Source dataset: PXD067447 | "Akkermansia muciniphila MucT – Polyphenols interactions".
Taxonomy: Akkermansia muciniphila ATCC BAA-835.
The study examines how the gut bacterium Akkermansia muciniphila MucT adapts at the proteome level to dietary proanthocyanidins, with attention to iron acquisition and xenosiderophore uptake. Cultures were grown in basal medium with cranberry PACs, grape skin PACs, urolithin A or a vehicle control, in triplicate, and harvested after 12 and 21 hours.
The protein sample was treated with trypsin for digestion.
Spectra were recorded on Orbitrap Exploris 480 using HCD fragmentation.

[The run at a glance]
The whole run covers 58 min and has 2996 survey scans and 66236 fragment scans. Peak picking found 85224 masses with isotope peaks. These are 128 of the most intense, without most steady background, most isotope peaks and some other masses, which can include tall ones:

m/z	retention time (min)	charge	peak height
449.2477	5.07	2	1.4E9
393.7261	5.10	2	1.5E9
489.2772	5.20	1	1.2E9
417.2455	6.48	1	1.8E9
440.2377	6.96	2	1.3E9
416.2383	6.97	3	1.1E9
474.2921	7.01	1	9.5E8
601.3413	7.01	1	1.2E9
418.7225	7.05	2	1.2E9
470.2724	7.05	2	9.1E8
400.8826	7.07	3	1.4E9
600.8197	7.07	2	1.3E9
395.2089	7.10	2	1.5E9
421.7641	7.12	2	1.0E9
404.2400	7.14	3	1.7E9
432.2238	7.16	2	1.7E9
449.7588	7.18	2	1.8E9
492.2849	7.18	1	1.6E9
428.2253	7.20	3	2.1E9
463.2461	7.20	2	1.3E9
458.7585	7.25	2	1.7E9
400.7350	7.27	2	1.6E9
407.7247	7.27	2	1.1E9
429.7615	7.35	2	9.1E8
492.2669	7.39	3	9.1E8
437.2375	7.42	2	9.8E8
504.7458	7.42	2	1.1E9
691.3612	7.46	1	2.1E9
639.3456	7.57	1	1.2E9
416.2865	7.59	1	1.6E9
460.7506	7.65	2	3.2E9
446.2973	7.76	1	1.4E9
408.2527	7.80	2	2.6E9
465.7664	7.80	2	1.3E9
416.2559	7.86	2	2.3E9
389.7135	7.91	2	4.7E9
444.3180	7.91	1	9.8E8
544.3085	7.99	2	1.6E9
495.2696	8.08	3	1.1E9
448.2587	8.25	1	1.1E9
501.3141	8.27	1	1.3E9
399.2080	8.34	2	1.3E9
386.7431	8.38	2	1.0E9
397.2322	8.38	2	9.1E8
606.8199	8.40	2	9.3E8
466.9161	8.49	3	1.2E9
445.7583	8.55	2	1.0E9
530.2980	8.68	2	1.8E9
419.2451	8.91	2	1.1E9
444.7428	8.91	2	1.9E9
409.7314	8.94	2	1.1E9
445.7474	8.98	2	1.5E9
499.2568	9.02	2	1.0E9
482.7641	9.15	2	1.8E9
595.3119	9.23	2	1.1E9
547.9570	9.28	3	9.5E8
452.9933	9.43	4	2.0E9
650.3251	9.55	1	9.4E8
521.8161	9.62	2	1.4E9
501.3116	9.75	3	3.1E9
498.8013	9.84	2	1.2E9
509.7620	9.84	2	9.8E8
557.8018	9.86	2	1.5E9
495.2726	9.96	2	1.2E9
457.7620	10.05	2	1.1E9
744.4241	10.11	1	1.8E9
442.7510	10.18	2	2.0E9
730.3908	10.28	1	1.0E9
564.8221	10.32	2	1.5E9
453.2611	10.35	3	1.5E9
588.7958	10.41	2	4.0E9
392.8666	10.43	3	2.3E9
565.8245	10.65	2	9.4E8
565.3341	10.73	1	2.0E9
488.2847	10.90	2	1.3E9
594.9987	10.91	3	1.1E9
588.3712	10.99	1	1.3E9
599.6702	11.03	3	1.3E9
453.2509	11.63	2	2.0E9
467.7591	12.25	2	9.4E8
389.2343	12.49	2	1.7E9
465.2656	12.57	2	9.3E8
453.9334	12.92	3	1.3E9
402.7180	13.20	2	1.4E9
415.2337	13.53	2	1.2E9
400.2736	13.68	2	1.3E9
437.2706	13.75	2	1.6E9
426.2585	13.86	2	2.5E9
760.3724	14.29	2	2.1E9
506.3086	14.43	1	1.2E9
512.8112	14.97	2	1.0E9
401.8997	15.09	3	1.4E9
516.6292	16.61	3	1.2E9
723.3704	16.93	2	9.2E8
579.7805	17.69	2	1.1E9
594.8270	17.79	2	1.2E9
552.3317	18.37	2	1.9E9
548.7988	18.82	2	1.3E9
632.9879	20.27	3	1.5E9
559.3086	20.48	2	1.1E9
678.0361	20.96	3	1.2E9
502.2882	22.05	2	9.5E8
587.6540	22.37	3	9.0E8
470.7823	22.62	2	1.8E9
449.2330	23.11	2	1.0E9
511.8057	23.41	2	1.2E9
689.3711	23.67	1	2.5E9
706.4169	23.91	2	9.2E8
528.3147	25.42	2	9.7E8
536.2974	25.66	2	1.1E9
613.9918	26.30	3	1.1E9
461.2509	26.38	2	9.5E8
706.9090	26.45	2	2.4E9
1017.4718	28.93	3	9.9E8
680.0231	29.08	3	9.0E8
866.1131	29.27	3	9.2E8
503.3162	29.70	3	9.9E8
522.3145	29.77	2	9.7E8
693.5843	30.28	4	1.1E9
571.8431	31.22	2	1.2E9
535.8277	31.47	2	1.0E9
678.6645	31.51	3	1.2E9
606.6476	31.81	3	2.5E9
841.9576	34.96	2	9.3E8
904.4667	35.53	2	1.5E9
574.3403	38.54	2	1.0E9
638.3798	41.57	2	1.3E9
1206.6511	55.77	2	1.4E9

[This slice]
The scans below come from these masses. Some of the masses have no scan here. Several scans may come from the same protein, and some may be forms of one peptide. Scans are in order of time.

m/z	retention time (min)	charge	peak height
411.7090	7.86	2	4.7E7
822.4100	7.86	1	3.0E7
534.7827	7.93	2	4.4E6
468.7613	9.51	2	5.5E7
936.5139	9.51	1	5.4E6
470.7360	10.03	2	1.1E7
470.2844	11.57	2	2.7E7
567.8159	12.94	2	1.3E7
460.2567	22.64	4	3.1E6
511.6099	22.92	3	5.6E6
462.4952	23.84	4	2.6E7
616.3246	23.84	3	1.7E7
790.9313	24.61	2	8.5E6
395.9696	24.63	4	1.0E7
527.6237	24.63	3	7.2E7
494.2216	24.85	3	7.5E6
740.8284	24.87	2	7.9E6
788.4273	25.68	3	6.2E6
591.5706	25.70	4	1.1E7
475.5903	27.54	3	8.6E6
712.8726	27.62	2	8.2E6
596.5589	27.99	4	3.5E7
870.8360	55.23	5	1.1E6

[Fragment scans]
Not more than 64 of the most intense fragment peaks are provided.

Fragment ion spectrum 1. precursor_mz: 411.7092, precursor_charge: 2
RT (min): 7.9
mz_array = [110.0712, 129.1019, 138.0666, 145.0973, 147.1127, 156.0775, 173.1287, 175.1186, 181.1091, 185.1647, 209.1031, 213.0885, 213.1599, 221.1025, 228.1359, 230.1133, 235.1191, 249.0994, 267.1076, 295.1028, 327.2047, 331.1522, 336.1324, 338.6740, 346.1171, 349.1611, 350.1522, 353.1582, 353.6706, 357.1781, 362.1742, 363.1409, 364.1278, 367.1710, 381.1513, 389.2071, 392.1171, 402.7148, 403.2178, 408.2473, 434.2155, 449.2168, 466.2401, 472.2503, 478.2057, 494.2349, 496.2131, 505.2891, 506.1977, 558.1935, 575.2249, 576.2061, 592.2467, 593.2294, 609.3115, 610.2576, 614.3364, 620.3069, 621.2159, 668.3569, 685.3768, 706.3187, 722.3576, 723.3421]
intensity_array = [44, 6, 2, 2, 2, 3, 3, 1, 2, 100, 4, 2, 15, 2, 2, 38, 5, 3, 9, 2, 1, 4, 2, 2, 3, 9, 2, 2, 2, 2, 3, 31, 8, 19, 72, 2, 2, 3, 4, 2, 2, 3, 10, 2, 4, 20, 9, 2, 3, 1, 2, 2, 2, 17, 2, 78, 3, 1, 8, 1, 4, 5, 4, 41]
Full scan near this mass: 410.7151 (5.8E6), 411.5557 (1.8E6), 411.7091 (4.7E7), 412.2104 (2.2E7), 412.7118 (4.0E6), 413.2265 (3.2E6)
Best hit: VINEHPN
Confidence in the match: 99%
Protein: Uncharacterized protein (Amuc_0326, B2UMW0)
Interpreted peaks: Imm-H at 110.0712, a2 at 185.1647, y2-NH3 at 213.0885, b2 at 213.1599, internal IN at 228.1359, y2 at 230.1133, internal HP at 235.1191, internal EH-H2O at 249.0994, internal EH at 267.1076, b3 at 327.2047, y3-H2O at 349.1611, internal INE at 357.1781, y6++ at 362.1742, internal NEH-H2O at 363.1409, y3 at 367.1710, internal NEH at 381.1513, y4-H2O at 478.2057, internal INEH at 494.2349, y4 at 496.2131, y5-H2O at 592.2467, y5-NH3 at 593.2294, y5 at 610.2576, y6-NH3 at 706.3187, y6 at 723.3421

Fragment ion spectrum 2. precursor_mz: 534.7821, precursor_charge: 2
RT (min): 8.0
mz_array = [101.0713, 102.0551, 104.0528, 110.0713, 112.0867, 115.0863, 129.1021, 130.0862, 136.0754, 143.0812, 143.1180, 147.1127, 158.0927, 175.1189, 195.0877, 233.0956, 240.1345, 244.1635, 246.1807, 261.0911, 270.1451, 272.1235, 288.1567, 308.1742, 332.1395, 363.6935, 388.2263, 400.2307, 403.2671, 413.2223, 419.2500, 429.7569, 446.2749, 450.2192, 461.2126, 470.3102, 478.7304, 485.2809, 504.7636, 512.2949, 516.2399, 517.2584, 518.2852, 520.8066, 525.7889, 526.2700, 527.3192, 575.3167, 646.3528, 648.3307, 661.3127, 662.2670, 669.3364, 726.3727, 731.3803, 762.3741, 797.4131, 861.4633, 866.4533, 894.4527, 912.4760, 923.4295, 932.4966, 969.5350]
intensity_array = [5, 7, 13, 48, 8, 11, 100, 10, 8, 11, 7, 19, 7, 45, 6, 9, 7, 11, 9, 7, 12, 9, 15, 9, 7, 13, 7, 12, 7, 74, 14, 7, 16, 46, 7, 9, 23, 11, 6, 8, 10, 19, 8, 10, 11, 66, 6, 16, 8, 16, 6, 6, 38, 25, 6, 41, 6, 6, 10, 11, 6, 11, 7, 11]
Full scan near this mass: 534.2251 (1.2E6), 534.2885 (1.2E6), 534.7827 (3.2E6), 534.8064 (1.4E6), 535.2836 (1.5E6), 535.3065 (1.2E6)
Best hit: KDRPAYYR
Confidence in the match: 95%
Protein: Uncharacterized protein (Amuc_0326, B2UMW0)
Interpreted peaks: Imm-R-NH3 at 112.0867, Imm-Y at 136.0754, y1-NH3 at 158.0927, y1 at 175.1189, b3 at 400.2307, y6++ at 413.2223, parent-NH3++ at 526.2700, y5 at 669.3364, b6 at 731.3803, a7 at 866.4533, b7 at 894.4527, y7-NH3 at 923.4295

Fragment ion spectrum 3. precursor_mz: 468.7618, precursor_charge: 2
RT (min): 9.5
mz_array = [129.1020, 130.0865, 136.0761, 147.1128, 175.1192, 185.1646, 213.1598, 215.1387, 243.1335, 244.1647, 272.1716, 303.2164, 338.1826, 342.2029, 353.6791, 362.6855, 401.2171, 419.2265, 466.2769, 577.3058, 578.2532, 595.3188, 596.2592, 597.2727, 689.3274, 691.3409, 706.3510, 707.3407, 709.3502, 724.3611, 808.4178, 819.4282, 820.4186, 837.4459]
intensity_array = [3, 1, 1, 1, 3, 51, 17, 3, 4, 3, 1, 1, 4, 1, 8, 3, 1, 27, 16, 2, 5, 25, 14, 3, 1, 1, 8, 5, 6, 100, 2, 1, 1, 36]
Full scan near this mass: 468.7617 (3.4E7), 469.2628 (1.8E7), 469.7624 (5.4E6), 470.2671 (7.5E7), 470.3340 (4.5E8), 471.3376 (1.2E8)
Best hit: VLEEYRK
Confidence in the match: 99%
Protein: Uncharacterized protein (Amuc_0326, B2UMW0)
Interpreted peaks: y1-H2O at 129.1020, y1-NH3 at 130.0865, Imm-Y at 136.0761, y1 at 147.1128, a2 at 185.1646, b2 at 213.1598, internal LE-CO at 215.1387, internal LE at 243.1335, y2 at 303.2164, b3 at 342.2029, y5-H2O++ at 353.6791, y5++ at 362.6855, y6++ at 419.2265, y3 at 466.2769, y4-H2O at 577.3058, internal EEYR at 578.2532, y4 at 595.3188, y5-H2O at 706.3510, y5-NH3 at 707.3407, y5 at 724.3611, y6-H2O at 819.4282, y6-NH3 at 820.4186, y6 at 837.4459

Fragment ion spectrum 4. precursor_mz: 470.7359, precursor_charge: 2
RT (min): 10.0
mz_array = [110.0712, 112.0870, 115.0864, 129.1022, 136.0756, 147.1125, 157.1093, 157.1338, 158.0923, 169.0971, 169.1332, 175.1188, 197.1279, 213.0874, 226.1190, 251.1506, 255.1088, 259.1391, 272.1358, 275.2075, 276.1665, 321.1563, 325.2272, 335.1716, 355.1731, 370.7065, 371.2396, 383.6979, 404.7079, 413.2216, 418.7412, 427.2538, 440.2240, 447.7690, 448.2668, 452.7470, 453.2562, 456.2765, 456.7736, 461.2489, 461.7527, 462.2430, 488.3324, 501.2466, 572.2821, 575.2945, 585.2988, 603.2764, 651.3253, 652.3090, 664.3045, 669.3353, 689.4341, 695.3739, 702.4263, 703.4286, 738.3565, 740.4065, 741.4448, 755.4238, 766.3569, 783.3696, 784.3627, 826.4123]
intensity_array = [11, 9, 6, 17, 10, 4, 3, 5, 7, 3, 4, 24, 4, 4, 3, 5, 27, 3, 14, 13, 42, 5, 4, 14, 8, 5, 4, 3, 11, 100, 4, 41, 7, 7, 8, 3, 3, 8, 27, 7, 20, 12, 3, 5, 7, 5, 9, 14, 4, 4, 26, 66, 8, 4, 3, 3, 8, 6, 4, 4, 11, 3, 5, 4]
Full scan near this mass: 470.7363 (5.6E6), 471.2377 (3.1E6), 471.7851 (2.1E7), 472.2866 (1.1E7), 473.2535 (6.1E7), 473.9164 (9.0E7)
Relative to scan 2, this peptide measures about 128.09 Da lighter. Recurring here: that scan's y1, y5 and y6++. Moved by the same mass: that scan's b3 to 272.1358 (b2 here), b7 to 766.3569 (b6 here).
Best hit: DRPAYYR
Confidence in the match: 99%
Protein: Uncharacterized protein (Amuc_0326, B2UMW0)
Interpreted peaks: Imm-R-NH3 at 112.0870, Imm-Y at 136.0756, y1-H2O at 157.1093, y1-NH3 at 158.0923, internal PA at 169.0971, y1 at 175.1188, b2-NH3 at 255.1088, b2 at 272.1358, y2-NH3 at 321.1563, y5++ at 335.1716, y6-NH3++ at 404.7079, y6++ at 413.2216, b4 at 440.2240, y3 at 501.2466, y4 at 572.2821, y5-NH3 at 652.3090, y5 at 669.3353, a6 at 738.3565, b6 at 766.3569

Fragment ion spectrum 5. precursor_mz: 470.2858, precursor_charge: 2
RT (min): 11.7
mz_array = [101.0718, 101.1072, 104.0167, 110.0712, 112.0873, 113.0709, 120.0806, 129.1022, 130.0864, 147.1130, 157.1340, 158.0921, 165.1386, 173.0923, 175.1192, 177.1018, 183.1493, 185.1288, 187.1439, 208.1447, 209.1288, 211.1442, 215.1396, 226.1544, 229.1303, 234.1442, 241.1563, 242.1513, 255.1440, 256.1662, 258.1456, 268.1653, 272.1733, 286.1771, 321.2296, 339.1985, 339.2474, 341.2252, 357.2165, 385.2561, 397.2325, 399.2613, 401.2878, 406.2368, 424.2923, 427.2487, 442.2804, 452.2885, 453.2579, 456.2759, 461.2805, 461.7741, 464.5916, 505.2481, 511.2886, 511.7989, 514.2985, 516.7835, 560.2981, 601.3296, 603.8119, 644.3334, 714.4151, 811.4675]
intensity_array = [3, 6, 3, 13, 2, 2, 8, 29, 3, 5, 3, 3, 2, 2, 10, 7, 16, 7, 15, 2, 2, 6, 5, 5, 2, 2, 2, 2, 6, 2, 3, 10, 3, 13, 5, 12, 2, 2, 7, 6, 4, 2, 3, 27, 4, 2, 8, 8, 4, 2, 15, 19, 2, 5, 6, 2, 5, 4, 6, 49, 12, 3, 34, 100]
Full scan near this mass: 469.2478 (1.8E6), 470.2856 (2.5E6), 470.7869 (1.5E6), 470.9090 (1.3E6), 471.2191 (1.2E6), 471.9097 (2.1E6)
Best hit: KPISELPR
Confidence in the match: 99%
Protein: Uncharacterized protein (Amuc_0326, B2UMW0)
Interpreted peaks: a1 at 101.1072, Imm-R-NH3 at 112.0873, y1-NH3 at 158.0921, y1 at 175.1192, internal PI-CO at 183.1493, b2-H2O at 208.1447, b2-NH3 at 209.1288, internal PI at 211.1442, b2 at 226.1544, y2-NH3 at 255.1440, y2 at 272.1733, b3-H2O at 321.2296, y3 at 385.2561, y7-H2O++ at 397.2325, y7++ at 406.2368, parent-H2O++ at 461.2805, parent-NH3++ at 461.7741, y4 at 514.2985, y5 at 601.3296, y6 at 714.4151, y7 at 811.4675

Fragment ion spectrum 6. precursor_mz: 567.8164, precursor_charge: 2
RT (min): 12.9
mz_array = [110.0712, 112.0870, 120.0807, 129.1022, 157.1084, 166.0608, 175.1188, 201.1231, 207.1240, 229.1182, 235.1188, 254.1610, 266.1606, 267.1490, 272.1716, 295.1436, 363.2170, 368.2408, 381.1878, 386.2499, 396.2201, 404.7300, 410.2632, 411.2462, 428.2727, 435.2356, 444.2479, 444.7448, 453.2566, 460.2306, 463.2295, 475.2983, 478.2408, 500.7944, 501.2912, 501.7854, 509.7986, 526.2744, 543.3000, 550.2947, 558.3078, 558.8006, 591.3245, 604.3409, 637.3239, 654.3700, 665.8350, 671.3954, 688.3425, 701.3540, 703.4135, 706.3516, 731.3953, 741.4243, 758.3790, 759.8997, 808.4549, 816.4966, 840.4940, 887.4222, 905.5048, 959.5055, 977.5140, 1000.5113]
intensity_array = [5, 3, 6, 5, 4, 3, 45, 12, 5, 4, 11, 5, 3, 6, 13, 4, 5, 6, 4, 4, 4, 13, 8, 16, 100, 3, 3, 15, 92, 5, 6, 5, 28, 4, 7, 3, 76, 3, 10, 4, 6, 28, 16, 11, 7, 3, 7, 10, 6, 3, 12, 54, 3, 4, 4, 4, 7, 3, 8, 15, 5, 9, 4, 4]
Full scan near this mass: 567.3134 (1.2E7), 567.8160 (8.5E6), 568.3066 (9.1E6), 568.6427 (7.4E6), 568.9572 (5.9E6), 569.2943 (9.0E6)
Best hit: FFVEKSHLK
Confidence in the match: 45%
Protein: Uncharacterized protein (Amuc_0326, B2UMW0), if the peptide is right
Interpreted peaks: Imm-H at 110.0712, Imm-F at 120.0807, y1-H2O at 129.1022, a2 at 267.1490, b2 at 295.1436, y6 at 741.4243, y7 at 840.4940
Another precursor seems to contribute: AIDRSSQEIVETAKR/3 at m/z 568.31, with y1 at 175.1188, y4 at 475.2983, y5 at 604.3409, y6 at 703.4135, b7 at 758.3790, y7 at 816.4966, b8 at 887.4222, b9 at 1000.5113

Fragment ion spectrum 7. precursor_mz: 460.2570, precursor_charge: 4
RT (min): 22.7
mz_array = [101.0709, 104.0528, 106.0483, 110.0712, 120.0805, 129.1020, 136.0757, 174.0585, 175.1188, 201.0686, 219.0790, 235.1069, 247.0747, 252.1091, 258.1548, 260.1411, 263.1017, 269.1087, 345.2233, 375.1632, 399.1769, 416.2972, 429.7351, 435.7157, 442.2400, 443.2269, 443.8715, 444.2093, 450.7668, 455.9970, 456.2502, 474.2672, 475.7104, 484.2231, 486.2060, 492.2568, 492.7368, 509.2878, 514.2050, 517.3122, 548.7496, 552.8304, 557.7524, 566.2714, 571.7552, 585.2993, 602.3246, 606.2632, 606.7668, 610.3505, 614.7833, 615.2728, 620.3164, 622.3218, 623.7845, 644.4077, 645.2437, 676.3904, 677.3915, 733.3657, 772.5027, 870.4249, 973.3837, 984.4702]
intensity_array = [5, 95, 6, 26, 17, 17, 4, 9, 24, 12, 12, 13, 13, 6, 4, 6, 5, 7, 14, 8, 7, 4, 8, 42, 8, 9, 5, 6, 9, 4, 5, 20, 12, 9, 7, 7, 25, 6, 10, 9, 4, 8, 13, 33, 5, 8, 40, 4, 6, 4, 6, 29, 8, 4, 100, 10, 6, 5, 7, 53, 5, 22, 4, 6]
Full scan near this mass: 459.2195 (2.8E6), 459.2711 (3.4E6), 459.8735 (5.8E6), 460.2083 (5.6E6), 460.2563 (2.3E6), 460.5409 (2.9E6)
Best hit: TRFSQNANFKDLLKR
Confidence in the match: 90%
Protein: Uncharacterized protein (Amuc_0326, B2UMW0)
Interpreted peaks: Imm-Q at 101.0709, Imm-F at 120.0805, y1 at 175.1188, b2 at 258.1548, y3 at 416.2972, parent-NH3++++ at 455.9970, parent-NH3++++ isotope at 456.2502, b4 at 492.2568, y8++ at 517.3122, y9++ at 552.8304, b5 at 620.3164, y5 at 644.4077, y6 at 772.5027
Another precursor seems to contribute: MDFNHMQEAVR/3 at m/z 459.87, with b2 at 247.0747, y3 at 345.2233, y4 at 474.2672, y5 at 602.3246, b5 at 645.2437, y6 at 733.3657, y7 at 870.4249, y8 at 984.4702

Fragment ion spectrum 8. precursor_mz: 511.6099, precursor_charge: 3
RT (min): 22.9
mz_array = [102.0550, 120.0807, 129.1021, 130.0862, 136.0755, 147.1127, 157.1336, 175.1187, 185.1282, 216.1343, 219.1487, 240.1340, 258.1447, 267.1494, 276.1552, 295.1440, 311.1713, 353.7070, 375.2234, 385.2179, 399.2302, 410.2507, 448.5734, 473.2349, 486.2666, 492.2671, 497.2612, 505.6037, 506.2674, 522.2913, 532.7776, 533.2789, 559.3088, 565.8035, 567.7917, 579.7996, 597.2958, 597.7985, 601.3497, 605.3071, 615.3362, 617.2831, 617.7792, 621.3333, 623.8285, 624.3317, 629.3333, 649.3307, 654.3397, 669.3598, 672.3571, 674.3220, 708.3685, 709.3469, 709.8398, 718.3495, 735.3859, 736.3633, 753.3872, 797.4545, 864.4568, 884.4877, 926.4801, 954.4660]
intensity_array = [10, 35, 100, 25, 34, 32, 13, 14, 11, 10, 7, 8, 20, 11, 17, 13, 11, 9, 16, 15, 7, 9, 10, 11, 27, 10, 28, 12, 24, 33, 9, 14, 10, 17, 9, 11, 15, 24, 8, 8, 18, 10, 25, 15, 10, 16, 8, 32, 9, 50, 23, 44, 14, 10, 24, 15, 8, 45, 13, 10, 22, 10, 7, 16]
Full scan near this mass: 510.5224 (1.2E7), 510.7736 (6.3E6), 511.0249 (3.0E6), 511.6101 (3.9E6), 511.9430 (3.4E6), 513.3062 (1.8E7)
Best hit: LRDTYSKFFVEK
Confidence in the match: 99%
Protein: Uncharacterized protein (Amuc_0326, B2UMW0)
Interpreted peaks: Imm-E at 102.0550, Imm-F at 120.0807, y1-H2O at 129.1021, y1-NH3 at 130.0862, Imm-Y at 136.0755, y1 at 147.1127, internal SK at 216.1343, y2-H2O at 258.1447, internal FF-CO at 267.1494, y2 at 276.1552, internal FF at 295.1440, y3 at 375.2234, b3 at 385.2179, y6++ at 399.2302, b4 at 486.2666, b8-H2O++ at 497.2612, parent-H2O+++ at 505.6037, b8++ at 506.2674, y4 at 522.2913, b9++ at 579.7996, a5 at 621.3333, b10++ at 629.3333, b5 at 649.3307, y5 at 669.3598, a6 at 708.3685, b6-H2O at 718.3495, b6 at 736.3633, y6 at 797.4545, b7 at 864.4568, y7 at 884.4877

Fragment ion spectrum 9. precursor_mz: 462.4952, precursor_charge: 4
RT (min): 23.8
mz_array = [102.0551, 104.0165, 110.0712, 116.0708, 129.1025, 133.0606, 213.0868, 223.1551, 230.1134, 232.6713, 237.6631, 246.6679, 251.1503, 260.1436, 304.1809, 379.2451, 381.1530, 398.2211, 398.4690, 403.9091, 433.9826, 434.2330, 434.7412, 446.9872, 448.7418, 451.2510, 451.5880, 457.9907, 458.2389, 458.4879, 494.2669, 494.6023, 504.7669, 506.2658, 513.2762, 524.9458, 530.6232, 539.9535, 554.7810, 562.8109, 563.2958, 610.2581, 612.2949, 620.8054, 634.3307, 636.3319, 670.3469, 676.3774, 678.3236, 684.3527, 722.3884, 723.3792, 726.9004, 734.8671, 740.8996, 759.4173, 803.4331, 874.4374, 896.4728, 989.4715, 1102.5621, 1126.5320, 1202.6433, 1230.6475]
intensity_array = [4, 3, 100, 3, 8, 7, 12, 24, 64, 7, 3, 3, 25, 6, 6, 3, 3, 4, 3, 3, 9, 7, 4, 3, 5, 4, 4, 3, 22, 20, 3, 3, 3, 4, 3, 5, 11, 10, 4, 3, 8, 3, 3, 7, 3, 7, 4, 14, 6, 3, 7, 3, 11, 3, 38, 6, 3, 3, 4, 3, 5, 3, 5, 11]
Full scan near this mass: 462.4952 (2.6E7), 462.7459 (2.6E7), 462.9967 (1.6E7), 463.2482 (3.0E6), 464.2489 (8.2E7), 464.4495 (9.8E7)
Best hit: HIKLDDFRVINEHPN
Confidence in the match: 99%
Protein: Uncharacterized protein (Amuc_0326, B2UMW0)
Interpreted peaks: Imm-E at 102.0551, Imm-H at 110.0712, y1 at 133.0606, y2-NH3 at 213.0868, a2 at 223.1551, y2 at 230.1134, b4-H2O++ at 237.6631, b4++ at 246.6679, b2 at 251.1503, b5++ at 304.1809, b3 at 379.2451, internal NEH at 381.1530, b11+++ at 451.2510, b11+++ isotope at 451.5880, parent-H2O++++ at 457.9907, parent-NH3++++ at 458.2389, parent-NH3++++ isotope at 458.4879, b12+++ at 494.2669, b12+++ isotope at 494.6023, b8-NH3++ at 504.7669, b8++ at 513.2762, b13+++ at 539.9535, y9-NH3++ at 554.7810, b9++ at 562.8109, y9++ at 563.2958, y5 at 610.2581, y10-NH3++ at 612.2949, y10++ at 620.8054, b11++ at 676.3774, y11++ at 678.3236, b6 at 722.3884, y12++ at 734.8671, b12++ at 740.8996

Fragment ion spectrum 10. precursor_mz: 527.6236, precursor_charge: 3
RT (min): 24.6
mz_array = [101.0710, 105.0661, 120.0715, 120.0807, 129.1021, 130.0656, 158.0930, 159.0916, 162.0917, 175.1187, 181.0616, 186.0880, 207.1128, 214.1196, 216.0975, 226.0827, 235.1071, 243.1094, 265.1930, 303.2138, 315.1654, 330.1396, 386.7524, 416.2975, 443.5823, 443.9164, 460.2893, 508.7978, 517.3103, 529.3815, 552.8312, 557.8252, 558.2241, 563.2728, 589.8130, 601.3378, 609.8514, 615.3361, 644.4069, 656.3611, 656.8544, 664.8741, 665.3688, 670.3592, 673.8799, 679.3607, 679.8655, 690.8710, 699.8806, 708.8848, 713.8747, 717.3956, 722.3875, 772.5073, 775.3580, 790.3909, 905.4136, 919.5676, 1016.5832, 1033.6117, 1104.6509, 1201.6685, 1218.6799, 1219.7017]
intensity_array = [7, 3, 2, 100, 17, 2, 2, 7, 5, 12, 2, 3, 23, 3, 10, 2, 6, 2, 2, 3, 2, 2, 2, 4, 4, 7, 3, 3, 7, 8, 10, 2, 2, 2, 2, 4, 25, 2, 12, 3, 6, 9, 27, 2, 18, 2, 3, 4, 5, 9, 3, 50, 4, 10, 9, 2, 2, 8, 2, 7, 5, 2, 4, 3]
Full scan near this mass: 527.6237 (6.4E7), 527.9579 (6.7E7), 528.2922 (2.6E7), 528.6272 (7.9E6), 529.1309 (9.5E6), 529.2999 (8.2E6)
Compared with scan 7, this peptide measures about 257.15 Da lighter. Shared peaks include that scan's y1, y3, y5, y6, y8++ and y9++. Moved by the same mass: scan 7's b4 to 235.1071 (b2 here).
Best hit: FSQNANFKDLLKR
Confidence in the match: 99%
Protein: Uncharacterized protein (Amuc_0326, B2UMW0)
Interpreted peaks: Imm-Q at 101.0710, Imm-F at 120.0807, y1-NH3 at 158.0930, y1 at 175.1187, internal NA at 186.0880, a2 at 207.1128, internal SQ at 216.0975, b2 at 235.1071, internal QN at 243.1094, y4++ at 265.1930, y2 at 303.2138, internal SQN at 330.1396, y6++ at 386.7524, y3 at 416.2975, y7++ at 460.2893, y8-NH3++ at 508.7978, y8++ at 517.3103, y4 at 529.3815, y9++ at 552.8312, y10-NH3++ at 601.3378, y10++ at 609.8514, y5 at 644.4069, y11-H2O++ at 664.8741, y11-NH3++ at 665.3688, y11++ at 673.8799, y12-NH3++ at 708.8848, y12++ at 717.3956, y6 at 772.5073, y7 at 919.5676, y8-NH3 at 1016.5832, y8 at 1033.6117, y9 at 1104.6509, y10-NH3 at 1201.6685

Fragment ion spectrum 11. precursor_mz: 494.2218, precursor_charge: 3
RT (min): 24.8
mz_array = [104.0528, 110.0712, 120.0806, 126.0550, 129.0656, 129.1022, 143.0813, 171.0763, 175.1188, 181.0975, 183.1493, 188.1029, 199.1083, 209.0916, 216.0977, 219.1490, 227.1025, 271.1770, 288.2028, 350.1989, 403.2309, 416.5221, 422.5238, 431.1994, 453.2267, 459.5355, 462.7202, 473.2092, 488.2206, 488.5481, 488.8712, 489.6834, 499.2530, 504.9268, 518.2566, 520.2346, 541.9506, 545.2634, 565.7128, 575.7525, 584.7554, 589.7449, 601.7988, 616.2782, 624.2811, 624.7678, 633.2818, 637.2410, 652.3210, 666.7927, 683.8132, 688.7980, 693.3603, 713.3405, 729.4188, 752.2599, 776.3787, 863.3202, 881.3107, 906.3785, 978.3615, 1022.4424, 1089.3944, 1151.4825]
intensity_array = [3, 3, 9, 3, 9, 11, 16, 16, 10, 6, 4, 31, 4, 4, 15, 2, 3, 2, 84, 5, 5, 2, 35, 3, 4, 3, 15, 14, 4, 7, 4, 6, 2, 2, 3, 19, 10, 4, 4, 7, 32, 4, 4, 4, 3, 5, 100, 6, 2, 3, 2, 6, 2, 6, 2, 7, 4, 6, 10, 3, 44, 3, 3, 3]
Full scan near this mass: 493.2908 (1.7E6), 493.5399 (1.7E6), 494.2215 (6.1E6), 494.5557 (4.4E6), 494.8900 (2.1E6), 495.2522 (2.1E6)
Best hit: NTPEDCFRDDLR
Confidence in the match: 99%
Protein: Uncharacterized protein (Amuc_0326, B2UMW0)
Interpreted peaks: Imm-F at 120.0806, y1 at 175.1188, internal TP-H2O at 181.0975, a2 at 188.1029, internal TP at 199.1083, internal PE-H2O at 209.0916, b2 at 216.0977, internal PE at 227.1025, y2-NH3 at 271.1770, y2 at 288.2028, y3 at 403.2309, y10+++ at 422.5238, y7++ at 462.7202, parent-H2O+++ at 488.2206, parent-NH3+++ at 488.5481, y4 at 518.2566, y8++ at 520.2346, y9-H2O++ at 575.7525, y9++ at 584.7554, y10-H2O++ at 624.2811, y10-NH3++ at 624.7678, y10++ at 633.2818, y8-NH3 at 1022.4424, y9-NH3 at 1151.4825

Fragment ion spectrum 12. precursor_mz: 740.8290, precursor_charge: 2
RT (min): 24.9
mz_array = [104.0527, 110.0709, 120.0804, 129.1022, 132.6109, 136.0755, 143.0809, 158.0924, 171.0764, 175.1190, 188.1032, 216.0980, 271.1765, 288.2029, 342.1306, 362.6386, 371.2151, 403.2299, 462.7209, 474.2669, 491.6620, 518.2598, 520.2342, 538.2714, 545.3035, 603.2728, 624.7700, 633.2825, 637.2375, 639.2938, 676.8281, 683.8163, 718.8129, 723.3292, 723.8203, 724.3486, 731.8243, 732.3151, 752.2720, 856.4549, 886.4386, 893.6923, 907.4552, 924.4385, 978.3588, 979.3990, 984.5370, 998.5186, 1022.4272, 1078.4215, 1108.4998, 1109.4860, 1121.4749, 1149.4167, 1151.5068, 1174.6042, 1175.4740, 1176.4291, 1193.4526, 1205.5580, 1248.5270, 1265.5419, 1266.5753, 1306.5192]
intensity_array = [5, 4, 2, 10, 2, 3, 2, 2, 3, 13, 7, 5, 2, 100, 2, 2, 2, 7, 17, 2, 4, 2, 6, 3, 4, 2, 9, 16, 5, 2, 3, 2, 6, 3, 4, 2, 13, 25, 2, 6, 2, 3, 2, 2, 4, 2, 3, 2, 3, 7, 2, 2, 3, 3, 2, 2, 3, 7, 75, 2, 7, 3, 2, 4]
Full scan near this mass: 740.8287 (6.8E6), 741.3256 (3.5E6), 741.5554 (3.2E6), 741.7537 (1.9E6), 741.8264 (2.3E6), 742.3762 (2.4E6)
The same neutral mass as scan 11, in a different charge state and at about the same time. Recurring here: that scan's b2, y1, y2, y3, y4, y7++, y8++ and y10++.
Best hit: NTPEDCFRDDLR
Confidence in the match: 99%
Protein: Uncharacterized protein (Amuc_0326, B2UMW0)
Interpreted peaks: Imm-F at 120.0804, y1-NH3 at 158.0924, y1 at 175.1190, a2 at 188.1032, b2 at 216.0980, y2-NH3 at 271.1765, y2 at 288.2029, internal PED at 342.1306, y3 at 403.2299, y7++ at 462.7209, y4 at 518.2598, y8++ at 520.2342, y10-NH3++ at 624.7700, y10++ at 633.2825, parent-H2O++ at 731.8243, parent-NH3++ at 732.3151, y7 at 924.4385, y8-NH3 at 1022.4272, b9 at 1078.4215, b10-NH3 at 1176.4291, b10 at 1193.4526, y10-NH3 at 1248.5270

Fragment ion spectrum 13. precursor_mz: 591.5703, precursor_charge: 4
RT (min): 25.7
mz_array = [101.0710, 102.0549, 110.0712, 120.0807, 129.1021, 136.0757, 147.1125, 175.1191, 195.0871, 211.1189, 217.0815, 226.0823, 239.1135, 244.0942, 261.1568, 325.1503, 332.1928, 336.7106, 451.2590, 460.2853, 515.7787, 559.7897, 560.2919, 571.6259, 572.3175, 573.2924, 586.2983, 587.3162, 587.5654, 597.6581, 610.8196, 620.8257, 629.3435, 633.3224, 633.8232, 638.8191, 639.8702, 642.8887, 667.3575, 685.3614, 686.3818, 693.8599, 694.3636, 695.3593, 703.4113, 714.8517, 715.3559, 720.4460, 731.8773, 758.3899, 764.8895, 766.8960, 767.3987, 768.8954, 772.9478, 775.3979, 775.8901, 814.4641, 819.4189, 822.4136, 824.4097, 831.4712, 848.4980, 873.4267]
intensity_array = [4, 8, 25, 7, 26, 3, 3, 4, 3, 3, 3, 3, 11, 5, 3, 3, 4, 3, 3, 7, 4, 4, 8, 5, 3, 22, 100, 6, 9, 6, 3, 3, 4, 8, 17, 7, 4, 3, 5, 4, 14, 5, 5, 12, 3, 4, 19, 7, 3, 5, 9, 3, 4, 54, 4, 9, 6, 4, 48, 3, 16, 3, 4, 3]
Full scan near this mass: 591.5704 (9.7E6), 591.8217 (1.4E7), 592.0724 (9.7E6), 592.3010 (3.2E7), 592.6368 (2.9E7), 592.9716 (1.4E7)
Best hit: SLRTDLKSELNEEQFIKANK
Confidence in the match: 99%
Protein: Uncharacterized protein (Amuc_0326, B2UMW0)
Interpreted peaks: Imm-Q at 101.0710, Imm-E at 102.0549, Imm-F at 120.0807, y1-H2O at 129.1021, y1 at 147.1125, y2 at 261.1568, y3 at 332.1928, b8++ at 451.2590, y4 at 460.2853, b9++ at 515.7787, b10++ at 572.3175, b5 at 573.2924, parent-NH3++++ at 587.3162, parent-NH3++++ isotope at 587.5654, y15+++ at 597.6581, y10++ at 610.8196, b11-NH3++ at 620.8257, b11++ at 629.3435, y11++ at 667.3575, b12-NH3++ at 685.3614, b6 at 686.3818, b12++ at 693.8599, b12++ isotope at 694.3636, y6-NH3 at 703.4113, y6 at 720.4460, y12++ at 731.8773, b13++ at 758.3899, y13++ at 775.3979, b7 at 814.4641, b14++ at 822.4136, y7-NH3 at 831.4712, y7 at 848.4980

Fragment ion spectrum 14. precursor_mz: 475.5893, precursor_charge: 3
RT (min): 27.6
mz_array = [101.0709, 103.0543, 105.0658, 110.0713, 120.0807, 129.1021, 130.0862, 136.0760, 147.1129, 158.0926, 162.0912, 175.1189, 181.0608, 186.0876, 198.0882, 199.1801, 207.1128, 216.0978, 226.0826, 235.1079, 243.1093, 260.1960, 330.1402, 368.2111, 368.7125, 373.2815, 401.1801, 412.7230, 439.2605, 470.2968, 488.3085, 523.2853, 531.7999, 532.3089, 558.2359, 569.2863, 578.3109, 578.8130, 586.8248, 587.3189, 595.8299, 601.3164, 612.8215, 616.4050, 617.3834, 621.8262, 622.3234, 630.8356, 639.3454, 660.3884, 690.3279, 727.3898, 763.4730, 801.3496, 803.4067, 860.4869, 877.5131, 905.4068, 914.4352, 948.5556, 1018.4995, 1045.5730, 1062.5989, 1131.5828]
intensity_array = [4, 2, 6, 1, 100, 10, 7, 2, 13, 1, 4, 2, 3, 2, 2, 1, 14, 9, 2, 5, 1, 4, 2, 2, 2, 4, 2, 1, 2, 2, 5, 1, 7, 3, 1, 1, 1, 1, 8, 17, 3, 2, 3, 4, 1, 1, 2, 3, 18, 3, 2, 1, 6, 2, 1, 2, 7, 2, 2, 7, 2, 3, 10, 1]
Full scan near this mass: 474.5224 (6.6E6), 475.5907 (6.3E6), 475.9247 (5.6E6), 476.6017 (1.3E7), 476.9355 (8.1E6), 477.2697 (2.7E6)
Compared with scan 10, this peptide measures about 156.10 Da lighter. Recurring here: that scan's b2. Moved by the same mass: scan 10's y2 to 147.1129 (y1 here), y3 to 260.1960 (y2 here), y4 to 373.2815 (y3 here), y5 to 488.3085 (y4 here), y6 to 616.4050 (y5 here).
Best hit: FSQNANFKDLLK
Confidence in the match: 99%
Protein: Uncharacterized protein (Amuc_0326, B2UMW0)
Interpreted peaks: Imm-Q at 101.0709, Imm-F at 120.0807, y1-H2O at 129.1021, y1-NH3 at 130.0862, y1 at 147.1129, internal NA-CO at 158.0926, internal NA at 186.0876, internal SQ-H2O at 198.0882, a2 at 207.1128, internal SQ at 216.0978, b2 at 235.1079, internal QN at 243.1093, y2 at 260.1960, internal SQN at 330.1402, y3 at 373.2815, internal SQNA at 401.1801, y7++ at 439.2605, y4-H2O at 470.2968, y4 at 488.3085, y9-NH3++ at 523.2853, y9++ at 531.7999, y10-H2O++ at 586.8248, y10-NH3++ at 587.3189, y10++ at 595.8299, y5 at 616.4050, y11-NH3++ at 630.8356, y11++ at 639.3454, y6 at 763.4730, y7-NH3 at 860.4869, y7 at 877.5131, y8 at 948.5556, y9-NH3 at 1045.5730, y9 at 1062.5989

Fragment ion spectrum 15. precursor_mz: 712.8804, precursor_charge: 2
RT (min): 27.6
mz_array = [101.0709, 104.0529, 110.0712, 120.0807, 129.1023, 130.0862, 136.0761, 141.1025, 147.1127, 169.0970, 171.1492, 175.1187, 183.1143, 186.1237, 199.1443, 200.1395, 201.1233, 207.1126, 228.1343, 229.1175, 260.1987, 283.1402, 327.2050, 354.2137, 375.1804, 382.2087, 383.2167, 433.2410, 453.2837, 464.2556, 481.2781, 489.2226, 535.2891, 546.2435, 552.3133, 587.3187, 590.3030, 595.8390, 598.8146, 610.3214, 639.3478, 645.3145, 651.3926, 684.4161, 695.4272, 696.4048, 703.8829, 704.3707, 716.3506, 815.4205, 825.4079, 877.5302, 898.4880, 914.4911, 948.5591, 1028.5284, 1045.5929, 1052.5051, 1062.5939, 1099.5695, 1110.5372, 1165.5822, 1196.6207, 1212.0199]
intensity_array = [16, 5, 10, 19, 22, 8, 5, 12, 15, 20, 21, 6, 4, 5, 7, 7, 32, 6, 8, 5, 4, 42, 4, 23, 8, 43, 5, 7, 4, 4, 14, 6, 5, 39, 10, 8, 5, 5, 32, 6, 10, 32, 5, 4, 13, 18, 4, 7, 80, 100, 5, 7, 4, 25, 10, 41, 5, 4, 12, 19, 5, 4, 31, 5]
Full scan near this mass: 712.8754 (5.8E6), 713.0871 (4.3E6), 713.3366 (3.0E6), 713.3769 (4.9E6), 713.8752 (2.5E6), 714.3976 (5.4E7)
Same neutral mass as scan 14, in a different charge state and at about the same time. Recurring here: scan 14's y1, y2, y7, y8, y9, y10++ and y11++.
Best hit: FSQNANFKDLLK
Confidence in the match: 90%
Protein: Uncharacterized protein (Amuc_0326, B2UMW0)
Interpreted peaks: Imm-Q at 101.0709, Imm-F at 120.0807, y1-H2O at 129.1023, y1-NH3 at 130.0862, y1 at 147.1127, a2 at 207.1126, y2 at 260.1987, y10-NH3++ at 587.3187, y10++ at 595.8390, y11++ at 639.3478, parent-H2O++ at 703.8829, parent-NH3++ at 704.3707, y7 at 877.5302, y8 at 948.5591, y9-NH3 at 1045.5929, b9 at 1052.5051, y9 at 1062.5939, b10 at 1165.5822
Another precursor seems to contribute: DIPANVVAVGNPCR/2 at m/z 712.87, with y1 at 175.1187, b6 at 610.3214, y6 at 645.3145, y8 at 815.4205, y9 at 914.4911, y11 at 1099.5695

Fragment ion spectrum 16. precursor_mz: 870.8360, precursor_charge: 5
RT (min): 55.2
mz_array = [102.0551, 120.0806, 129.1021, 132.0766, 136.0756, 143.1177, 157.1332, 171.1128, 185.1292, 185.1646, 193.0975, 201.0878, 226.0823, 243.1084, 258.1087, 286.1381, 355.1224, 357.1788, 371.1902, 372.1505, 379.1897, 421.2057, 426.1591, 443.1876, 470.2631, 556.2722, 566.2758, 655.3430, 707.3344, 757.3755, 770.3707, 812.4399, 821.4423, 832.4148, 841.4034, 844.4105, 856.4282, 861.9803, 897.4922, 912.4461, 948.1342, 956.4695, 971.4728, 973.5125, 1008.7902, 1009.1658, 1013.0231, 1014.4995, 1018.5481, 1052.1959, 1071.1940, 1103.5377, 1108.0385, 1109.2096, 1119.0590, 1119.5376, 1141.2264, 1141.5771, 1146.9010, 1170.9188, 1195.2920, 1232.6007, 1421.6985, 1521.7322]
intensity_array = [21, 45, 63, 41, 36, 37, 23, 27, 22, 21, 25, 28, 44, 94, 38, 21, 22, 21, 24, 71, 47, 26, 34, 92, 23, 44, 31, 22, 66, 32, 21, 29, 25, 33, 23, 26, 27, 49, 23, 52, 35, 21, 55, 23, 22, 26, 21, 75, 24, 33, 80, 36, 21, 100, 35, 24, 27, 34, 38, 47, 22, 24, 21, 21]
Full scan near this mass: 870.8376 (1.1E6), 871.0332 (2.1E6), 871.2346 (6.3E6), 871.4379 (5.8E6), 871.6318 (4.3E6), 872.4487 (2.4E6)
Best hit: NQEAIVDAALNGLEATDNFKLMQSLIKTMCDKHPDNSFK
Confidence in the match: 90%
Protein: Uncharacterized protein (Amuc_0326, B2UMW0)
Interpreted peaks: Imm-E at 102.0551, Imm-F at 120.0806, y1-H2O at 129.1021, internal GL-CO at 143.1177, internal AI-CO at 157.1332, internal GL at 171.1128, internal AI at 185.1292, internal EA at 201.0878, b2-NH3 at 226.0823, b2 at 243.1084, internal QE at 258.1087, internal VDA at 286.1381, b3-NH3 at 355.1224, internal VDAA at 357.1788, internal DAAL at 371.1902, b3 at 372.1505, b4-NH3 at 426.1591, b4 at 443.1876, b5 at 556.2722, b6 at 655.3430, y6 at 707.3344, b7 at 770.3707, y14++ at 832.4148, b8 at 841.4034, y7 at 844.4105, b9 at 912.4461, y25+++ at 971.4728, y26+++ at 1014.4995, y27+++ at 1052.1959, y28+++ at 1071.1940, y29+++ at 1109.2096, y30+++ at 1146.9010, y33+++ at 1232.6007, b14-NH3 at 1421.6985

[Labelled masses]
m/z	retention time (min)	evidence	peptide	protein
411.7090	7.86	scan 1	VINEHPN	Uncharacterized protein (B2UMW0)
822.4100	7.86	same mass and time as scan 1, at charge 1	VINEHPN	Uncharacterized protein (B2UMW0)
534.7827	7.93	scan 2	KDRPAYYR	Uncharacterized protein (B2UMW0)
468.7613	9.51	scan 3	VLEEYRK	Uncharacterized protein (B2UMW0)
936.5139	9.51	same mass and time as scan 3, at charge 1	VLEEYRK	Uncharacterized protein (B2UMW0)
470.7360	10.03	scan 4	DRPAYYR	Uncharacterized protein (B2UMW0)
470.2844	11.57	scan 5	KPISELPR	Uncharacterized protein (B2UMW0)
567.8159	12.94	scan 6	FFVEKSHLK (only a guess)	Uncharacterized protein (B2UMW0), if the peptide is right
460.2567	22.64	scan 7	TRFSQNANFKDLLKR	Uncharacterized protein (B2UMW0)
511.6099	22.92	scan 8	LRDTYSKFFVEK	Uncharacterized protein (B2UMW0)
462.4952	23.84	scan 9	HIKLDDFRVINEHPN	Uncharacterized protein (B2UMW0)
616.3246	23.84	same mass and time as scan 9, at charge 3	HIKLDDFRVINEHPN	Uncharacterized protein (B2UMW0)
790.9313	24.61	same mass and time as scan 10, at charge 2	FSQNANFKDLLKR	Uncharacterized protein (B2UMW0)
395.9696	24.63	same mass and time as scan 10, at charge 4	FSQNANFKDLLKR	Uncharacterized protein (B2UMW0)
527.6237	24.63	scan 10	FSQNANFKDLLKR	Uncharacterized protein (B2UMW0)
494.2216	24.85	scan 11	NTPEDCFRDDLR	Uncharacterized protein (B2UMW0)
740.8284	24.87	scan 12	NTPEDCFRDDLR	Uncharacterized protein (B2UMW0)
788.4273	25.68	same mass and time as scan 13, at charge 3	SLRTDLKSELNEEQFIKANK	Uncharacterized protein (B2UMW0)
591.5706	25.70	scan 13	SLRTDLKSELNEEQFIKANK	Uncharacterized protein (B2UMW0)
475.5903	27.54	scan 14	FSQNANFKDLLK	Uncharacterized protein (B2UMW0)
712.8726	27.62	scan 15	FSQNANFKDLLK	Uncharacterized protein (B2UMW0)
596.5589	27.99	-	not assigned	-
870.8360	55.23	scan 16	NQEAIVDAALNGLEATDNFKLMQSLIKTMCDKHPDNSFK	Uncharacterized protein (B2UMW0)

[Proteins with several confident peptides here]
- Scans 1, 2, 3, 4, 5, 7, 8, 9, 10, 11, 12, 13, 14, 15 and 16: 13 peptides of Uncharacterized protein (Amuc_0326, B2UMW0). These scans cover residues 3-56, 163-177, 181-192, 197-216, 221-232 and 349-371 of its 371 residues. Scan 6 may belong here too.